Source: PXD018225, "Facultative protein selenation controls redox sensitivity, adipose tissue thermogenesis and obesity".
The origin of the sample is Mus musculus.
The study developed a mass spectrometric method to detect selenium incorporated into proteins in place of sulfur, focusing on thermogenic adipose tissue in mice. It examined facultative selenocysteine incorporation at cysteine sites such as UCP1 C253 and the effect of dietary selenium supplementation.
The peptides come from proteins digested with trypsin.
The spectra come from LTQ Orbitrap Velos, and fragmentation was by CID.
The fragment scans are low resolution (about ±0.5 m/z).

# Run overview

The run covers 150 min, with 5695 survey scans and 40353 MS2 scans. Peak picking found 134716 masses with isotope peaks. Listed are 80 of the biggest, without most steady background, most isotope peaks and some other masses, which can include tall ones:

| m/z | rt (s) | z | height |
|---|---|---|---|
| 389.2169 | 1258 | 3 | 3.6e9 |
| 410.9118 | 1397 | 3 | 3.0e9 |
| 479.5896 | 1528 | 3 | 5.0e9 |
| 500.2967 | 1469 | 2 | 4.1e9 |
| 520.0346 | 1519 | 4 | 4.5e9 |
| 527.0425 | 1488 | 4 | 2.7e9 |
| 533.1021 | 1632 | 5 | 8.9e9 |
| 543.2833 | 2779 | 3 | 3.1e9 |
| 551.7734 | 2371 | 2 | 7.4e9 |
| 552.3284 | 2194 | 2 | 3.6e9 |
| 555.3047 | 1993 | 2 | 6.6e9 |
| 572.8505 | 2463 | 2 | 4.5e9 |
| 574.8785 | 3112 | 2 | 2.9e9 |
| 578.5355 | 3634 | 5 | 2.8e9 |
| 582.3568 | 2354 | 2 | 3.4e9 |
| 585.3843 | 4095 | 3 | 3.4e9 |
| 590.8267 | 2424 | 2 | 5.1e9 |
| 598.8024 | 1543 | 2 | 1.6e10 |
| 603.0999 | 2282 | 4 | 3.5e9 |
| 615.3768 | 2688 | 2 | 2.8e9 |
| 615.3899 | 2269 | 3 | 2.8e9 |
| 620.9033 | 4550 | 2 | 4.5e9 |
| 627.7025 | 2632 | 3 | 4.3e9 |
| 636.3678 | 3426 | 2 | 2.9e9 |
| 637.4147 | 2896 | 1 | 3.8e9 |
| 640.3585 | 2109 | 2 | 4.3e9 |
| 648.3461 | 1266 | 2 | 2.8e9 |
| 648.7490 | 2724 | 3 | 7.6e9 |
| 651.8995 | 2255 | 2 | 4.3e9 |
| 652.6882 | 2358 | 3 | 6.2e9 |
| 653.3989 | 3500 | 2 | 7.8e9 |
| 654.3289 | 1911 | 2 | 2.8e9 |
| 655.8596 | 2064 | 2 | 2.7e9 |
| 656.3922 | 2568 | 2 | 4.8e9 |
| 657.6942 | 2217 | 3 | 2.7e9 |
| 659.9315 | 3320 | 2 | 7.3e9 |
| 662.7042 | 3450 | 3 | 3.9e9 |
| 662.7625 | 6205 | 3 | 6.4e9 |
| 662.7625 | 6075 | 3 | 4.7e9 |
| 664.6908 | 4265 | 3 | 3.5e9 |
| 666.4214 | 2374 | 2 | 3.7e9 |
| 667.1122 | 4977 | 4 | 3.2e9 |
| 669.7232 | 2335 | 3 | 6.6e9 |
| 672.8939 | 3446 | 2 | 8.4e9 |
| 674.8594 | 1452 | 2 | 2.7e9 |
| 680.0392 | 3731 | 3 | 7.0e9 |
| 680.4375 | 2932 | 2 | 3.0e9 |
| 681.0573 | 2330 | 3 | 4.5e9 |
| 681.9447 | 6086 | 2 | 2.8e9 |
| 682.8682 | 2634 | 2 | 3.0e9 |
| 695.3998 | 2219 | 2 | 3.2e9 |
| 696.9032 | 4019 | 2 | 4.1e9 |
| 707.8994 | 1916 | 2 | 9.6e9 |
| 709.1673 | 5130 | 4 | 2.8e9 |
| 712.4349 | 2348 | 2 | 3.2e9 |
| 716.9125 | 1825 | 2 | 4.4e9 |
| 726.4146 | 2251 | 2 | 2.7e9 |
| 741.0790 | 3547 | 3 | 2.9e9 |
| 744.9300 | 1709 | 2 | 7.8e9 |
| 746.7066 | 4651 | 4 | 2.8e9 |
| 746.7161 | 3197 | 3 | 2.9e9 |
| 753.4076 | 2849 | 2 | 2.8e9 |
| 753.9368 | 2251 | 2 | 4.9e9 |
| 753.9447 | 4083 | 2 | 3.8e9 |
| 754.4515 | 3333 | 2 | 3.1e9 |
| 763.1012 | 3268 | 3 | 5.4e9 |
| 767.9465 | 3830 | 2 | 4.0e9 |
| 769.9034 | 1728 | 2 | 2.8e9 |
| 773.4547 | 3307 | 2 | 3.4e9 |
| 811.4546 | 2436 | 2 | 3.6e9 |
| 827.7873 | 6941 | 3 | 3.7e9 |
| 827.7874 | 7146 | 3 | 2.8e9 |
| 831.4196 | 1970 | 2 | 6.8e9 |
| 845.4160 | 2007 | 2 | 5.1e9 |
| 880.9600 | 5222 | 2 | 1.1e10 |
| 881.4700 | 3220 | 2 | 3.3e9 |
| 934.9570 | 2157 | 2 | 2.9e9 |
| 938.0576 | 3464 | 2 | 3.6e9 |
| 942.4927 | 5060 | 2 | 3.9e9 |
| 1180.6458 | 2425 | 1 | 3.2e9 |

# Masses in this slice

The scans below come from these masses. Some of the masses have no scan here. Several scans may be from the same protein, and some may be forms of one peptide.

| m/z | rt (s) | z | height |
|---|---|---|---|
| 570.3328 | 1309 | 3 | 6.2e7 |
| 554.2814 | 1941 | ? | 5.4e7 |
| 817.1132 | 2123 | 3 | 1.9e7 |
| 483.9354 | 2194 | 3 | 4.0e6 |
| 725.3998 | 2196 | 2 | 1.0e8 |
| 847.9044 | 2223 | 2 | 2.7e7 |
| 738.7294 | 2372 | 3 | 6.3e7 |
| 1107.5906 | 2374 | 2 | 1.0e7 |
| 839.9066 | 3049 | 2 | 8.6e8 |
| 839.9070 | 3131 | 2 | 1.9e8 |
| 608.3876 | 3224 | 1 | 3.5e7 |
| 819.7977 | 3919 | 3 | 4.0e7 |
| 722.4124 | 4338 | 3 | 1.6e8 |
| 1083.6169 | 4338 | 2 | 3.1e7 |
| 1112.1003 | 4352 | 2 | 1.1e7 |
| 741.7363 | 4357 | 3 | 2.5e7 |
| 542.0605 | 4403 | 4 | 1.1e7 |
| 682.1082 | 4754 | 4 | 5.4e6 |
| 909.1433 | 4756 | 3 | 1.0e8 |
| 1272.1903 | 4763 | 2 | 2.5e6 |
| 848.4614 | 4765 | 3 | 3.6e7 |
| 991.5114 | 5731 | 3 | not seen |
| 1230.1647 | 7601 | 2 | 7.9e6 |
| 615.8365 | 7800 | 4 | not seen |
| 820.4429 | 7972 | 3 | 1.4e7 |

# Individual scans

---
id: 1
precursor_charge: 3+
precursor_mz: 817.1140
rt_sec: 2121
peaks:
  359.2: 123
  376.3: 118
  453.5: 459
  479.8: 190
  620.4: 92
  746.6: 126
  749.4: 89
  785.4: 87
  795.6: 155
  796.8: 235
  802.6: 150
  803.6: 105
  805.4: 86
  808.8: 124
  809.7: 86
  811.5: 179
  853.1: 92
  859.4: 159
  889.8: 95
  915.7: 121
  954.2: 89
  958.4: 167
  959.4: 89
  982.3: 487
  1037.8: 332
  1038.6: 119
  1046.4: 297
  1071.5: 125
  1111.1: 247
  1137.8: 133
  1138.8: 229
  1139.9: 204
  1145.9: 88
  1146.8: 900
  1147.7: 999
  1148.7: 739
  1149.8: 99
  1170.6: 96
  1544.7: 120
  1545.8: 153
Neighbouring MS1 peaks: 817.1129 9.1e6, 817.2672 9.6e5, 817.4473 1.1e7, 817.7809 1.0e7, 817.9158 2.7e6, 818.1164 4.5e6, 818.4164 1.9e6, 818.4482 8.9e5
Peak identities: 359.2 [b1+ or y1-NH3+] | 376.3 [y1+] | 453.5 [y5++] | 479.8 [b7++] | 620.4 [y3+] | 746.6 [y11++] | 749.4 [y4+] | 853.1 [y13++] | 859.4 [b6+] | 915.7 [b15++] | 958.4 [b7+] | 959.4 [b7+ M+1] | 982.3 [y16++] | 1037.8 [b17++] | 1046.4 [y17++] | 1071.5 [b8+] | 1170.6 [b9+] | 1544.7 [b13+]
Sequence: [TMT6plex]-EQGSNNVIVTSADREMLK[TMT6plex]
Estimated confidence: almost certain, 99%
Protein: Pecanex-like protein 3 (Pcnx3, Q8VI59)

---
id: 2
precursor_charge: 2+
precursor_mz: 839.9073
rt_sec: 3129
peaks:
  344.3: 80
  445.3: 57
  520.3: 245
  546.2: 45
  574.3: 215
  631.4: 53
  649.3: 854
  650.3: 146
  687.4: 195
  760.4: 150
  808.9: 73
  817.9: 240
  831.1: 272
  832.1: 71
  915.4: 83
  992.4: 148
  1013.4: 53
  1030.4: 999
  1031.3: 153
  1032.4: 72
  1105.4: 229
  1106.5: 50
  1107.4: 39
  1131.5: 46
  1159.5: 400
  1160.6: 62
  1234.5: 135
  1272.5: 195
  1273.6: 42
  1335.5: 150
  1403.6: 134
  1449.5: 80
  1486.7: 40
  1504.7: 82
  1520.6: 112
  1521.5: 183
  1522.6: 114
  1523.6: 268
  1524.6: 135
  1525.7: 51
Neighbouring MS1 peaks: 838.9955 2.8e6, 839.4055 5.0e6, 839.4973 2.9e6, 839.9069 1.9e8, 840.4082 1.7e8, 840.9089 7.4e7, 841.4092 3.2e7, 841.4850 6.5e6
Peak identities: 344.3 [b1+] | 445.3 [b2+] | 520.3 [y4+] | 546.2 [a3+] | 574.3 [b3+] | 631.4 [y5-H2O+] | 649.3 [y5+] | 650.3 [y5+ M+1] | 687.4 [b4+] | 831.1 [precursor-H2O++] | 915.4 [b5+] | 992.4 [y7+] | 1013.4 [b6-NH3+] | 1030.4 [b6+] | 1031.3 [b6+ M+1] | 1105.4 [y8+] | 1106.5 [y8+ M+1] | 1131.5 [a7+] | 1159.5 [b7+] | 1160.6 [b7+ M+1] | 1234.5 [y9+] | 1272.5 [b8+] | 1273.6 [b8+ M+1] | 1335.5 [y10+] | 1403.6 [b9+] | 1486.7 [b10-H2O+] | 1504.7 [b10+]
Sequence: [TMT6plex]-NTEIC[Nethylmaleimide]DELMTR
Estimated confidence: almost certain, 99%
Protein: 5-aminolevulinate synthase, non-specific, mitochondrial (Alas1, Q8VC19)

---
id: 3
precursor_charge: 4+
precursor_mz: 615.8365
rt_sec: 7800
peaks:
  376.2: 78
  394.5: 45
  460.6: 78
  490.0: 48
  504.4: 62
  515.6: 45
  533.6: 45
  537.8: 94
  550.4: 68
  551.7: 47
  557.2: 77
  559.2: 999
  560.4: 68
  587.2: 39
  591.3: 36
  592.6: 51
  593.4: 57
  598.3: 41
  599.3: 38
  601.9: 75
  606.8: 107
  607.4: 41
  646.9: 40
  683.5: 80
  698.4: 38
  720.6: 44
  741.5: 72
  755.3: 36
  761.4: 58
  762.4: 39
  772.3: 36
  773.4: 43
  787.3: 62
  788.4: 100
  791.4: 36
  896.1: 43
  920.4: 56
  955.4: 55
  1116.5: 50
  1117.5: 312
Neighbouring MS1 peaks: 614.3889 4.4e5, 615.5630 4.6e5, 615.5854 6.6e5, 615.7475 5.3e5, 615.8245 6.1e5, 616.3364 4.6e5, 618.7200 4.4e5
Peak identities: 376.2 [y1+] | 504.4 [y2+] | 533.6 [b8++] | 683.5 [b4+] | 741.5 [y9++]
Sequence: [TMT6plex]-VLQLPVVSGTC[Nethylmaleimide]EC[Nethylmaleimide]FQK[TMT6plex] isolated at M+1
Estimated confidence: more likely than not, 80%
Lower-ranked matches: other, less likely, 20%
Protein: Perilipin-1 (Plin1, Q8CGN5), if the peptide is right

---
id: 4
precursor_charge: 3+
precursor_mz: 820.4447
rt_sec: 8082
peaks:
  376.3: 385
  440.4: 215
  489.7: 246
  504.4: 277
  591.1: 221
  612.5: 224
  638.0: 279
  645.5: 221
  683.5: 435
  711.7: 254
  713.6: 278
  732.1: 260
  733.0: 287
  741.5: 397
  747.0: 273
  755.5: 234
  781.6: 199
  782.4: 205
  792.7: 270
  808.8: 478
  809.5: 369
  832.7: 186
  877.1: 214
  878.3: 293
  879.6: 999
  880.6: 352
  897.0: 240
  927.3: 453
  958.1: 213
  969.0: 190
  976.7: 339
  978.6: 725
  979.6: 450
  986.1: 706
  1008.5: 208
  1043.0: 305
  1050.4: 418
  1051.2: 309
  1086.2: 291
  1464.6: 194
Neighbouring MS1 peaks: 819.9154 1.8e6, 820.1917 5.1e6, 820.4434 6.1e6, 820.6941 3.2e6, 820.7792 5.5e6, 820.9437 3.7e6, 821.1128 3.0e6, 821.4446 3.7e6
Peak identities: 376.3 [y1+] | 440.4 [y4++ or b6++] | 504.4 [y2+] | 612.5 [b10++] | 683.5 [b4+] | 741.5 [y9++] | 879.6 [b6+ or y4+] | 978.6 [b7+ or b14++] | 1008.5 [y5+]
Sequence: [TMT6plex]-VLQLPVVSGTC[Nethylmaleimide]EC[Nethylmaleimide]FQK[TMT6plex]
Estimated confidence: highly likely, 90%
Protein: Perilipin-1 (Plin1, Q8CGN5)

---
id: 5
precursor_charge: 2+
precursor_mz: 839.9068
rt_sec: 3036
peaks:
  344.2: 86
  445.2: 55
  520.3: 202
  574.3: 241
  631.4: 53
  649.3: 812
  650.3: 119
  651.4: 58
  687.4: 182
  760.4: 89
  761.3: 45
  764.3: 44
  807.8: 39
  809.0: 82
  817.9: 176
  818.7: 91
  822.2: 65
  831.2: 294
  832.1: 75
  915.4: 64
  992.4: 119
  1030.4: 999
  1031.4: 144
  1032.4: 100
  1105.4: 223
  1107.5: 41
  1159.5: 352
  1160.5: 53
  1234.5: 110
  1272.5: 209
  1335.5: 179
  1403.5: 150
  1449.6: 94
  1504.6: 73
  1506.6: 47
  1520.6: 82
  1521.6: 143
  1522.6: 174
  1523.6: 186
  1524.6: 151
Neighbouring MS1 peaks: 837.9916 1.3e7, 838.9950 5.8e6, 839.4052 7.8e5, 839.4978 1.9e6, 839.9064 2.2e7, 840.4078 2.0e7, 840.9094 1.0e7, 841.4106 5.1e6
Same precursor as scan 2, but 2 min earlier. The peaks in common include that scan's b9+, b10+, y4+, y5+, y7+, y8+, y9+ and y10+.
Peak identities: 344.2 [b1+] | 445.2 [b2+] | 520.3 [y4+] | 574.3 [b3+] | 631.4 [y5-H2O+] | 649.3 [y5+] | 650.3 [y5+ M+1] | 687.4 [b4+] | 764.3 [y6+] | 831.2 [precursor-H2O++] | 915.4 [b5+] | 992.4 [y7+] | 1030.4 [b6+] | 1031.4 [b6+ M+1] | 1105.4 [y8+] | 1159.5 [b7+] | 1160.5 [b7+ M+1] | 1234.5 [y9+] | 1272.5 [b8+] | 1335.5 [y10+] | 1403.5 [b9+] | 1504.6 [b10+]
Sequence: [TMT6plex]-NTEIC[Nethylmaleimide]DELMTR
Estimated confidence: almost certain, 99%
Protein: 5-aminolevulinate synthase, non-specific, mitochondrial (Alas1, Q8VC19)

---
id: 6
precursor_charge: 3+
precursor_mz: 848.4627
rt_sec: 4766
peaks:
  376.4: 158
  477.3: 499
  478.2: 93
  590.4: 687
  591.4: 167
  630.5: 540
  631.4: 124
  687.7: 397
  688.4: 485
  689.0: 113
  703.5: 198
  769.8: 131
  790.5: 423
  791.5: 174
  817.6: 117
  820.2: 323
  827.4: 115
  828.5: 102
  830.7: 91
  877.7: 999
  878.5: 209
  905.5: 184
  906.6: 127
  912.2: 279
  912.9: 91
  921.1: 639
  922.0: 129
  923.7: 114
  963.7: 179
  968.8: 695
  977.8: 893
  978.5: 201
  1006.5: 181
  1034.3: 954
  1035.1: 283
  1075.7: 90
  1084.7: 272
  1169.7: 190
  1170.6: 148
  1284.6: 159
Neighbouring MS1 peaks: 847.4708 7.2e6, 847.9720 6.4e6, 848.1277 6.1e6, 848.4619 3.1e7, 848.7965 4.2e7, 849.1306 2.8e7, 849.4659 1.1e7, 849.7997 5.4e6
Peak identities: 376.4 [y1+] | 477.3 [y2+] | 478.2 [y2+ M+1] | 590.4 [y3+] | 591.4 [y3+ M+1] | 630.5 [b9++] | 687.7 [b10++] | 703.5 [y4+] | 769.8 [b11++] | 790.5 [y5+] | 791.5 [y5+ M+1] | 820.2 [b12++] | 877.7 [b13++] | 905.5 [y6+] | 906.6 [y6+ M+1] | 921.1 [b14++] | 923.7 [y14++] | 977.8 [b15++] | 1006.5 [y7+] | 1034.3 [b16++] | 1075.7 [b17-H2O++] | 1084.7 [b17++] | 1169.7 [y8+] | 1170.6 [y8+ M+1] | 1284.6 [y9+]
Sequence: [TMT6plex]-RAQIFPMADDYTDSLITK[TMT6plex]
Estimated confidence: almost certain, 99%
Protein: 5-aminolevulinate synthase, non-specific, mitochondrial (Alas1, Q8VC19)

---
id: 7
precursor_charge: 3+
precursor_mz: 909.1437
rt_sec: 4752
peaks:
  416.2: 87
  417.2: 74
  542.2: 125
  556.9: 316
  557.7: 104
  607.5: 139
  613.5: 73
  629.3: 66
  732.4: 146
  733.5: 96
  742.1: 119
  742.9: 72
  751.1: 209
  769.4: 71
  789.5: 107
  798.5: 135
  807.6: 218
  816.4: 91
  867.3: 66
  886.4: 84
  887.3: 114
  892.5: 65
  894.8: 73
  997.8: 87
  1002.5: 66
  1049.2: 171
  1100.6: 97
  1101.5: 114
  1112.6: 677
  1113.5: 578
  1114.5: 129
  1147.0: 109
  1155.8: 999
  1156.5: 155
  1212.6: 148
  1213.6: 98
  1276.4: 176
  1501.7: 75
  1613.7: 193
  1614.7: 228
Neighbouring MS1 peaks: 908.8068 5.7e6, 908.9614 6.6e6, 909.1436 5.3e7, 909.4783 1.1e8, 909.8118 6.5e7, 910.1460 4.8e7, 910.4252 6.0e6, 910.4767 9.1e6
Peak identities: 416.2 [y3+] | 556.9 [y9++] | 607.5 [b9++] | 613.5 [y10++] | 629.3 [y5+] | 732.4 [b4+] | 742.1 [b12-H2O++] | 751.1 [b12++] | 789.5 [b5+] | 798.5 [b13-H2O++] | 807.6 [b13++] | 886.4 [y7+ or b6+] | 997.8 [y18++] | 1049.2 [b17++] | 1100.6 [b8+] | 1112.6 [y9+] | 1113.5 [y9+ M+1] | 1155.8 [b19++] | 1212.6 [b20++] | 1276.4 [b21++] | 1613.7 [b13+] | 1614.7 [b13+ M+1]
Sequence: [Acetyl]-SMNK[TMT6plex]GPTLLDGDLPEQENVLQR
Estimated confidence: almost certain, 99%
Protein: Perilipin-1 (Plin1, Q8CGN5)

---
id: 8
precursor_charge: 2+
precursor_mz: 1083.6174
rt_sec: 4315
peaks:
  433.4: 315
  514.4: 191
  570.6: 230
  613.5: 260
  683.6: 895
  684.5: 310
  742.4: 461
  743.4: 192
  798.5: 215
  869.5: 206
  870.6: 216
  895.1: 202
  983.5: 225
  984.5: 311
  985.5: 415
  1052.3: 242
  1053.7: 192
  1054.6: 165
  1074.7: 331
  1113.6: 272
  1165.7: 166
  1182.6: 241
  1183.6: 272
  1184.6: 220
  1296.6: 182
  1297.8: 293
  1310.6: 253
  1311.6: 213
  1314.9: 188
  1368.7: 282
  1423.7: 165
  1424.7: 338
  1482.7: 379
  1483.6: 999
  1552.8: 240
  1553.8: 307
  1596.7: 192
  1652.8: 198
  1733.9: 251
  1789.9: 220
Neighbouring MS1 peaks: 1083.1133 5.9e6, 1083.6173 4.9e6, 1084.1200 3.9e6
Peak identities: 433.4 [y2+] | 514.4 [b2+] | 613.5 [b3+] | 683.6 [y4+] | 684.5 [y4+ M+1] | 742.4 [b4+] | 743.4 [b4+ M+1] | 798.5 [y5+] | 869.5 [y6+] | 984.5 [b6+] | 1053.7 [y8+] | 1074.7 [precursor-H2O++] | 1113.6 [b7+] | 1165.7 [y9-NH3+] | 1182.6 [y9+] | 1297.8 [b9+] | 1368.7 [b10+] | 1424.7 [y11+] | 1483.6 [b11+] | 1553.8 [y12+] | 1596.7 [b12+] | 1652.8 [y13+] | 1733.9 [b13+] | 1789.9 [y14+]
Sequence: [TMT6plex]-FHVELEQ[Deamidated]ALADLHGK[TMT6plex]
Estimated confidence: highly likely, 85%
Lower-ranked matches: other, less likely, 15%
Protein: 5-aminolevulinate synthase, non-specific, mitochondrial (Alas1, Q8VC19)

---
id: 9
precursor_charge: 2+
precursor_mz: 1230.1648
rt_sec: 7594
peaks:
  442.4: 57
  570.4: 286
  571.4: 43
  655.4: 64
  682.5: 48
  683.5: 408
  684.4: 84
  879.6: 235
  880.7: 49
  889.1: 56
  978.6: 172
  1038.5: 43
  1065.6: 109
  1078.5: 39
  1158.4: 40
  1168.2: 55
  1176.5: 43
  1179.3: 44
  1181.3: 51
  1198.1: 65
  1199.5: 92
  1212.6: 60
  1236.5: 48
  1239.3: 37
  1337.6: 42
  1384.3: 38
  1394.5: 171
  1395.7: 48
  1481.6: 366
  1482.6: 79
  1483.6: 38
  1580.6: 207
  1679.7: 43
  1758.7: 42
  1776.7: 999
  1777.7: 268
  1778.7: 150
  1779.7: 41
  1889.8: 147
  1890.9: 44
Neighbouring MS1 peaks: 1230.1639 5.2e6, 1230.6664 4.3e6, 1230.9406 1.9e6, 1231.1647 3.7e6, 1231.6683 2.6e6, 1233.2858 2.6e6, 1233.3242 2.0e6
Peak identities: 442.4 [b2+] | 570.4 [b3+] | 571.4 [b3+ M+1] | 655.4 [a4+] | 683.5 [b4+] | 684.4 [b4+ M+1] | 879.6 [b6+] | 880.7 [b6+ M+1] | 889.1 [y12++] | 978.6 [b7+] | 1065.6 [b8+] | 1236.5 [y6+] | 1337.6 [y7+] | 1394.5 [y8+] | 1395.7 [y8+ M+1] | 1481.6 [y9+] | 1482.6 [y9+ M+1] | 1580.6 [y10+] | 1679.7 [y11+] | 1758.7 [y12-H2O+] | 1776.7 [y12+] | 1777.7 [y12+ M+1] | 1889.8 [y13+] | 1890.9 [y13+ M+1]
Sequence: [TMT6plex]-VLQLPVVSGTC[Nethylmaleimide]EC[Nethylmaleimide]FQK[TMT6plex]
Estimated confidence: almost certain, 99%
Protein: Perilipin-1 (Plin1, Q8CGN5)

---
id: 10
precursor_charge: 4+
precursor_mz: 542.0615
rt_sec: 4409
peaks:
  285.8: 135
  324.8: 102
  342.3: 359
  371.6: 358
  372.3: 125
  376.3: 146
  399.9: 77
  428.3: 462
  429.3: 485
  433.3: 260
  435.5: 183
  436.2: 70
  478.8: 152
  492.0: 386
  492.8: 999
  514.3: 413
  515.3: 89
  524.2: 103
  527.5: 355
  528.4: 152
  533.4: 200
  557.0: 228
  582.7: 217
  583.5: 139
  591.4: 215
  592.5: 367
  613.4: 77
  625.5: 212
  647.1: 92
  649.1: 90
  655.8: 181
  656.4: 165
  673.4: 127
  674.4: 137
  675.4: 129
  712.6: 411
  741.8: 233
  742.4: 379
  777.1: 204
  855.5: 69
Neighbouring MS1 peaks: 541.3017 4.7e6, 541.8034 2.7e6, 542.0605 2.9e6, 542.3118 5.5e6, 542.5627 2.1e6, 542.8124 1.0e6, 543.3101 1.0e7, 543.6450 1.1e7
Compared with scan 8, the neutral mass is about 1.00 Da lighter. Recurring here: that scan's b2+, b3+, b4+ and y2+.
Peak identities: 285.8 [y3++] | 342.3 [y4++] | 376.3 [y1+] | 399.9 [y5++] | 428.3 [b5++] | 433.3 [y2+] | 435.5 [y6++] | 492.0 [y7++] | 492.8 [b6++] | 514.3 [b2+] | 515.3 [b2+ M+1] | 527.5 [y8++] | 557.0 [b7++] | 592.5 [b8++] | 613.4 [b3+] | 649.1 [b9++] | 655.8 [y10++] | 712.6 [y11++] | 741.8 [b11++] | 742.4 [b4+] | 777.1 [y12++] | 855.5 [b5+]
Sequence: [TMT6plex]-FHVELEQALADLHGK[TMT6plex]
Estimated confidence: almost certain, 99%
Protein: 5-aminolevulinate synthase, non-specific, mitochondrial (Alas1, Q8VC19)

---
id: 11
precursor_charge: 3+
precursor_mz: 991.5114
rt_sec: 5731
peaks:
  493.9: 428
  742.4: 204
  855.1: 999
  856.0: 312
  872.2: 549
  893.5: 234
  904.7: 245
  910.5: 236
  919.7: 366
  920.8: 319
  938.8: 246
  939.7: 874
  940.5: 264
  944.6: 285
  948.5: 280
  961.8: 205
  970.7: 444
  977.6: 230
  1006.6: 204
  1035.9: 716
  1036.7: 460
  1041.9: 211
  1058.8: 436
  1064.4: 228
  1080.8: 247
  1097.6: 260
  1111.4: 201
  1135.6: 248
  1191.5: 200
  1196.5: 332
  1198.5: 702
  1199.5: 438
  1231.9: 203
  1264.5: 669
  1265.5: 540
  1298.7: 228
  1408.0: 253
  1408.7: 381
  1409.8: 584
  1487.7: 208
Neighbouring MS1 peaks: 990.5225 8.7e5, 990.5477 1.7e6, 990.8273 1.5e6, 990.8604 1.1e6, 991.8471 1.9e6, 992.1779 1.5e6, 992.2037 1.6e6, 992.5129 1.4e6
Peak identities: 493.9 [y5++] | 742.4 [y9++] | 855.1 [y11++] | 893.5 [b7+] | 910.5 [y12-H2O++] | 919.7 [y12++] | 1006.6 [b8+] | 1135.6 [b9+] | 1191.5 [y17++] | 1198.5 [y7+] | 1199.5 [y7+ M+1] | 1264.5 [b10+] | 1265.5 [b10+ M+1]
Sequence: [TMT6plex]-AFGSPFGLEEPQWVPDK[TMT6plex]EC[Nethylmaleimide]PR
Estimated confidence: highly likely, 90%
Protein: Zinc finger FYVE domain-containing protein 21 (Zfyve21, Q8VCM3)

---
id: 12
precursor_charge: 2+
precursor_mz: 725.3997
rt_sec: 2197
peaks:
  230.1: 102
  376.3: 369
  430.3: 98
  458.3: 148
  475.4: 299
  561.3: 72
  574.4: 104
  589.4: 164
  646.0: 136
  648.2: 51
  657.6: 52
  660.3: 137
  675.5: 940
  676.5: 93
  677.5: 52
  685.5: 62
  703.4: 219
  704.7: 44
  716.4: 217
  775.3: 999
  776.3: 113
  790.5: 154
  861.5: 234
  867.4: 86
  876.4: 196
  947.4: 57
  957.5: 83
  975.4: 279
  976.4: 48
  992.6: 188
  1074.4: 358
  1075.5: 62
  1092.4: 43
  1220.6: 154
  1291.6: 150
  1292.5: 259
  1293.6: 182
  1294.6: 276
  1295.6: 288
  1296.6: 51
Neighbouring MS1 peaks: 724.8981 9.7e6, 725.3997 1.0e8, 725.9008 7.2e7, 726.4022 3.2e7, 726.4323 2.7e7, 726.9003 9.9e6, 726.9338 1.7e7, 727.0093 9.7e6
Peak identities: 376.3 [y1+] | 430.3 [a1+] | 458.3 [b1+] | 475.4 [y2+] | 561.3 [a2+] | 574.4 [y3+] | 589.4 [b2+] | 657.6 [y4-H2O+] | 660.3 [b3+] | 675.5 [y4+] | 676.5 [y4+ M+1] | 716.4 [precursor-H2O++] | 775.3 [b4+] | 776.3 [b4+ M+1] | 790.5 [y5+] | 861.5 [y6+] | 876.4 [b5+] | 947.4 [a6+] | 957.5 [b6-H2O+] | 975.4 [b6+] | 976.4 [b6+ M+1] | 992.6 [y7+] | 1074.4 [b7+] | 1075.5 [b7+ M+1]
Sequence: [TMT6plex]-C[Nethylmaleimide]MADTVVK[TMT6plex]
Estimated confidence: almost certain, 99%
Protein: MICOS complex subunit Mic10 (Micos10, Q7TNS2)

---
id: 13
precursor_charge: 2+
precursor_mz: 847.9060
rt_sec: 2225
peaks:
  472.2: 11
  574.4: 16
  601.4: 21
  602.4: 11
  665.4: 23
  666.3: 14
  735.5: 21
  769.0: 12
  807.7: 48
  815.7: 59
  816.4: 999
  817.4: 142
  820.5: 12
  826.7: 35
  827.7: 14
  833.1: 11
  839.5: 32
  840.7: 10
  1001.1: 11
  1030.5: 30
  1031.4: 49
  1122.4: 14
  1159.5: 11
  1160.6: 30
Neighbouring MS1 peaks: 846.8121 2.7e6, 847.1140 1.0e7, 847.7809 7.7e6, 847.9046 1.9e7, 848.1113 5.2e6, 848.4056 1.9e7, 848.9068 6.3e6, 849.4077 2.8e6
Against scan 2, this peptide measures about 16.00 Da heavier. Shared peaks include that scan's b6+ and b7+. Moved by the same mass: that scan's y5+ to 665.4.
Peak identities: 665.4 [y5+] | 1030.5 [b6+] | 1159.5 [b7+]
Sequence: [TMT6plex]-NTEIC[Nethylmaleimide]DELM[Oxidation]TR
Estimated confidence: highly likely, 90%
Protein: 5-aminolevulinate synthase, non-specific, mitochondrial (Alas1, Q8VC19)

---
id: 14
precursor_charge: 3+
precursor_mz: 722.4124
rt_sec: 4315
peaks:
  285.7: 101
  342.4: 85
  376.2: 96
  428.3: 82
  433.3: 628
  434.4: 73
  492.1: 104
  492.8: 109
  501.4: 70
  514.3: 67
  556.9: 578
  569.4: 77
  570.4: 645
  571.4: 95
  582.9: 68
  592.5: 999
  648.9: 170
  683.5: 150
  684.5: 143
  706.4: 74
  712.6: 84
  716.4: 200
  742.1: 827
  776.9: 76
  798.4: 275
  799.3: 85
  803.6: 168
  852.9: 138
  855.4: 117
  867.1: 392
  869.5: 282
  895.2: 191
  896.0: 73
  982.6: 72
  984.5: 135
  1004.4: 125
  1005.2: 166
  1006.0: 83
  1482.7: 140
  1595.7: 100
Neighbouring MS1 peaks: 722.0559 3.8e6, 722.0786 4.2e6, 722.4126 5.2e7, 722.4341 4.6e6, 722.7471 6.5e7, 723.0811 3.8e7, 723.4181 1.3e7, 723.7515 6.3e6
The same neutral mass as scan 10, at another charge, but 2 min earlier. Shared peaks include scan 10's b11++, y1+, y2+, y3++, y4++, y7++, y11++ and y12++.
Peak identities: 285.7 [y3++] | 342.4 [y4++] | 376.2 [y1+] | 428.3 [b5++] | 433.3 [y2+] | 434.4 [y2+ M+1] | 492.1 [y7++] | 492.8 [b6++] | 514.3 [b2+] | 556.9 [b7++] | 570.4 [y3+] | 571.4 [y3+ M+1] | 592.5 [b8++] | 648.9 [b9++] | 683.5 [y4+] | 712.6 [y11++] | 716.4 [precursor-H2O+++] | 742.1 [b11++] | 776.9 [y12++] | 798.4 [y5+] | 799.3 [y5+ M+1] | 855.4 [b5+] | 867.1 [b13++] | 869.5 [y6+] | 895.2 [y14++] | 982.6 [y7+] | 984.5 [b6+] | 1482.7 [b11+] | 1595.7 [b12+]
Sequence: [TMT6plex]-FHVELEQALADLHGK[TMT6plex]
Estimated confidence: almost certain, 99%
Protein: 5-aminolevulinate synthase, non-specific, mitochondrial (Alas1, Q8VC19)

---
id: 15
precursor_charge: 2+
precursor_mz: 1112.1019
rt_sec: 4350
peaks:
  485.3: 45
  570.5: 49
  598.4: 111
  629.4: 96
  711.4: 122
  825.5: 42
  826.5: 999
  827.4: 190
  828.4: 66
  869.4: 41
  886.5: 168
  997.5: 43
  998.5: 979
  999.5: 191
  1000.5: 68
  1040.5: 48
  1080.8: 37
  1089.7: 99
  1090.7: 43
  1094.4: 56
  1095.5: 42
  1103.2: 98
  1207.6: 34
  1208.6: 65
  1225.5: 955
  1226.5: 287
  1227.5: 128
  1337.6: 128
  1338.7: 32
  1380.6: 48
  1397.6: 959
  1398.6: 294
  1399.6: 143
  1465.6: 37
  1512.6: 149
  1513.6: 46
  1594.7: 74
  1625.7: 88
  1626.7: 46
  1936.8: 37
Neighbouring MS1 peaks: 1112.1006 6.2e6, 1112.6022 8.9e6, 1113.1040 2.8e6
Peak identities: 485.3 [b3+] | 570.5 [a4+] | 598.4 [b4+] | 629.4 [y5+] | 711.4 [b5+] | 826.5 [b6+] | 827.4 [b6+ M+1] | 869.4 [y7-NH3+] | 886.5 [y7+] | 997.5 [y8-H2O+] | 998.5 [b8+] | 999.5 [b8+ M+1] | 1094.4 [y9-H2O+] | 1103.2 [precursor-H2O++] | 1207.6 [y10-H2O+] | 1225.5 [y10+] | 1226.5 [y10+ M+1] | 1337.6 [b11+] | 1338.7 [b11+ M+1] | 1380.6 [y12-NH3+] | 1397.6 [y12+] | 1398.6 [y12+ M+1] | 1465.6 [b12+] | 1512.6 [y13+] | 1513.6 [y13+ M+1] | 1594.7 [b13+] | 1625.7 [y14+] | 1626.7 [y14+ M+1] | 1936.8 [y17+]
Sequence: [TMT6plex]-GPTLLDGDLPEQENVLQR
Estimated confidence: almost certain, 98%
Protein: Perilipin-1 (Plin1, Q8CGN5)

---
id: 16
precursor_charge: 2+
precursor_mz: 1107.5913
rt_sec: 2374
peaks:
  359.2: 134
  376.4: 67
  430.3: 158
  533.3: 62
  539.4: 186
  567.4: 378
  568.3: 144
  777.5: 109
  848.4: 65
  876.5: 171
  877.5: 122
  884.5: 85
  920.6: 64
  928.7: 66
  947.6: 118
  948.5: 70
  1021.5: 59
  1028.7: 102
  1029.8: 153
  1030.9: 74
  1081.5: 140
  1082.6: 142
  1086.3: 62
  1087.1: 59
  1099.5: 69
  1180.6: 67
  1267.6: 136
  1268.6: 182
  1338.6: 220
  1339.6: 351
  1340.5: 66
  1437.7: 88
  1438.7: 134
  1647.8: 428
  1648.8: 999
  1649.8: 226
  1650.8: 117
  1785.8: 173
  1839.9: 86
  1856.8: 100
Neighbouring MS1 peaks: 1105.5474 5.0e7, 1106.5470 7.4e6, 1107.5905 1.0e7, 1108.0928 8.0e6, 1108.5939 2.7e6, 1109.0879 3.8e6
Peak identities: 359.2 [b1+] | 376.4 [y1+] | 430.3 [b2+] | 539.4 [a3+] | 567.4 [b3+] | 568.3 [b3+ M+1] | 777.5 [b5+] | 848.4 [a6+] | 876.5 [b6+] | 877.5 [b6+ M+1] | 928.7 [y14++] | 947.6 [b7+] | 948.5 [b7+ M+1] | 1081.5 [y6+] | 1099.5 [precursor-NH3++] | 1180.6 [y7+] | 1267.6 [y8+] | 1338.6 [y9+] | 1437.7 [y10+] | 1647.8 [y12+]
Sequence: [TMT6plex]-EAHPLVASVC[Nethylmaleimide]NAYEK[TMT6plex]
Estimated confidence: almost certain, 99%
Protein: Perilipin-1 (Plin1, Q8CGN5)

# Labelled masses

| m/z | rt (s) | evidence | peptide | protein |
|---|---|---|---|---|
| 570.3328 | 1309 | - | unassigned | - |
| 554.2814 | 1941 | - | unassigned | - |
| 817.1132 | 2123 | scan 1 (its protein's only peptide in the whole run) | [TMT6plex]-EQGSNNVIVTSADREMLK[TMT6plex] | Pcnx3 (rests on one peptide) |
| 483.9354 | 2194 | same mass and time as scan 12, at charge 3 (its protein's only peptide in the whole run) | [TMT6plex]-C[Nethylmaleimide]MADTVVK[TMT6plex] | Micos10 (rests on one peptide) |
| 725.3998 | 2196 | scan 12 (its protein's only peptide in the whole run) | [TMT6plex]-C[Nethylmaleimide]MADTVVK[TMT6plex] | Micos10 (rests on one peptide) |
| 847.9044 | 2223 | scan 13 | [TMT6plex]-NTEIC[Nethylmaleimide]DELM[Oxidation]TR | Alas1 |
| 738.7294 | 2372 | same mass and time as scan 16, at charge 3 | [TMT6plex]-EAHPLVASVC[Nethylmaleimide]NAYEK[TMT6plex] | Plin1 |
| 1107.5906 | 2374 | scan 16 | [TMT6plex]-EAHPLVASVC[Nethylmaleimide]NAYEK[TMT6plex] | Plin1 |
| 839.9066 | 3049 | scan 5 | [TMT6plex]-NTEIC[Nethylmaleimide]DELMTR | Alas1 |
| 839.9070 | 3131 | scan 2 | [TMT6plex]-NTEIC[Nethylmaleimide]DELMTR | Alas1 |
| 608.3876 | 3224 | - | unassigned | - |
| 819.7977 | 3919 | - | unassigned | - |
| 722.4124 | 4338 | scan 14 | [TMT6plex]-FHVELEQALADLHGK[TMT6plex] | Alas1 |
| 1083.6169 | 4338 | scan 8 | [TMT6plex]-FHVELEQ[Deamidated]ALADLHGK[TMT6plex] | Alas1 |
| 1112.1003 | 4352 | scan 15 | [TMT6plex]-GPTLLDGDLPEQENVLQR | Plin1 |
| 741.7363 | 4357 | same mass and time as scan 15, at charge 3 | [TMT6plex]-GPTLLDGDLPEQENVLQR | Plin1 |
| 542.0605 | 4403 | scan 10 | [TMT6plex]-FHVELEQALADLHGK[TMT6plex] | Alas1 |
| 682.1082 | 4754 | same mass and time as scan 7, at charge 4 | [Acetyl]-SMNK[TMT6plex]GPTLLDGDLPEQENVLQR | Plin1 |
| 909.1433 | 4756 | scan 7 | [Acetyl]-SMNK[TMT6plex]GPTLLDGDLPEQENVLQR | Plin1 |
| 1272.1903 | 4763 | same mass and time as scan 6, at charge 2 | [TMT6plex]-RAQIFPMADDYTDSLITK[TMT6plex] | Alas1 |
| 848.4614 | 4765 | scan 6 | [TMT6plex]-RAQIFPMADDYTDSLITK[TMT6plex] | Alas1 |
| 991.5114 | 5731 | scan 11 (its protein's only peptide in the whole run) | [TMT6plex]-AFGSPFGLEEPQWVPDK[TMT6plex]EC[Nethylmaleimide]PR | Zfyve21 (rests on one peptide) |
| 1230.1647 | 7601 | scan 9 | [TMT6plex]-VLQLPVVSGTC[Nethylmaleimide]EC[Nethylmaleimide]FQK[TMT6plex] | Plin1 |
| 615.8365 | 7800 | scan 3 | [TMT6plex]-VLQLPVVSGTC[Nethylmaleimide]EC[Nethylmaleimide]FQK[TMT6plex] isolated at M+1 (uncertain) | Plin1, if the peptide is right |
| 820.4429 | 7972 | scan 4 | [TMT6plex]-VLQLPVVSGTC[Nethylmaleimide]EC[Nethylmaleimide]FQK[TMT6plex] | Plin1 |

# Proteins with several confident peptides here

- Scans 2, 5, 6, 8, 10, 13 and 14: 3 peptides of 5-aminolevulinate synthase, non-specific, mitochondrial (Alas1, Q8VC19). These scans cover residues 227-244, 291-305 and 542-552 of its 642 residues.
- Scans 4, 7, 9, 15 and 16: 4 peptides of Perilipin-1 (Plin1, Q8CGN5). These scans cover residues 2-39 and 46-60 of its 517 residues. Scan 3 may belong here too.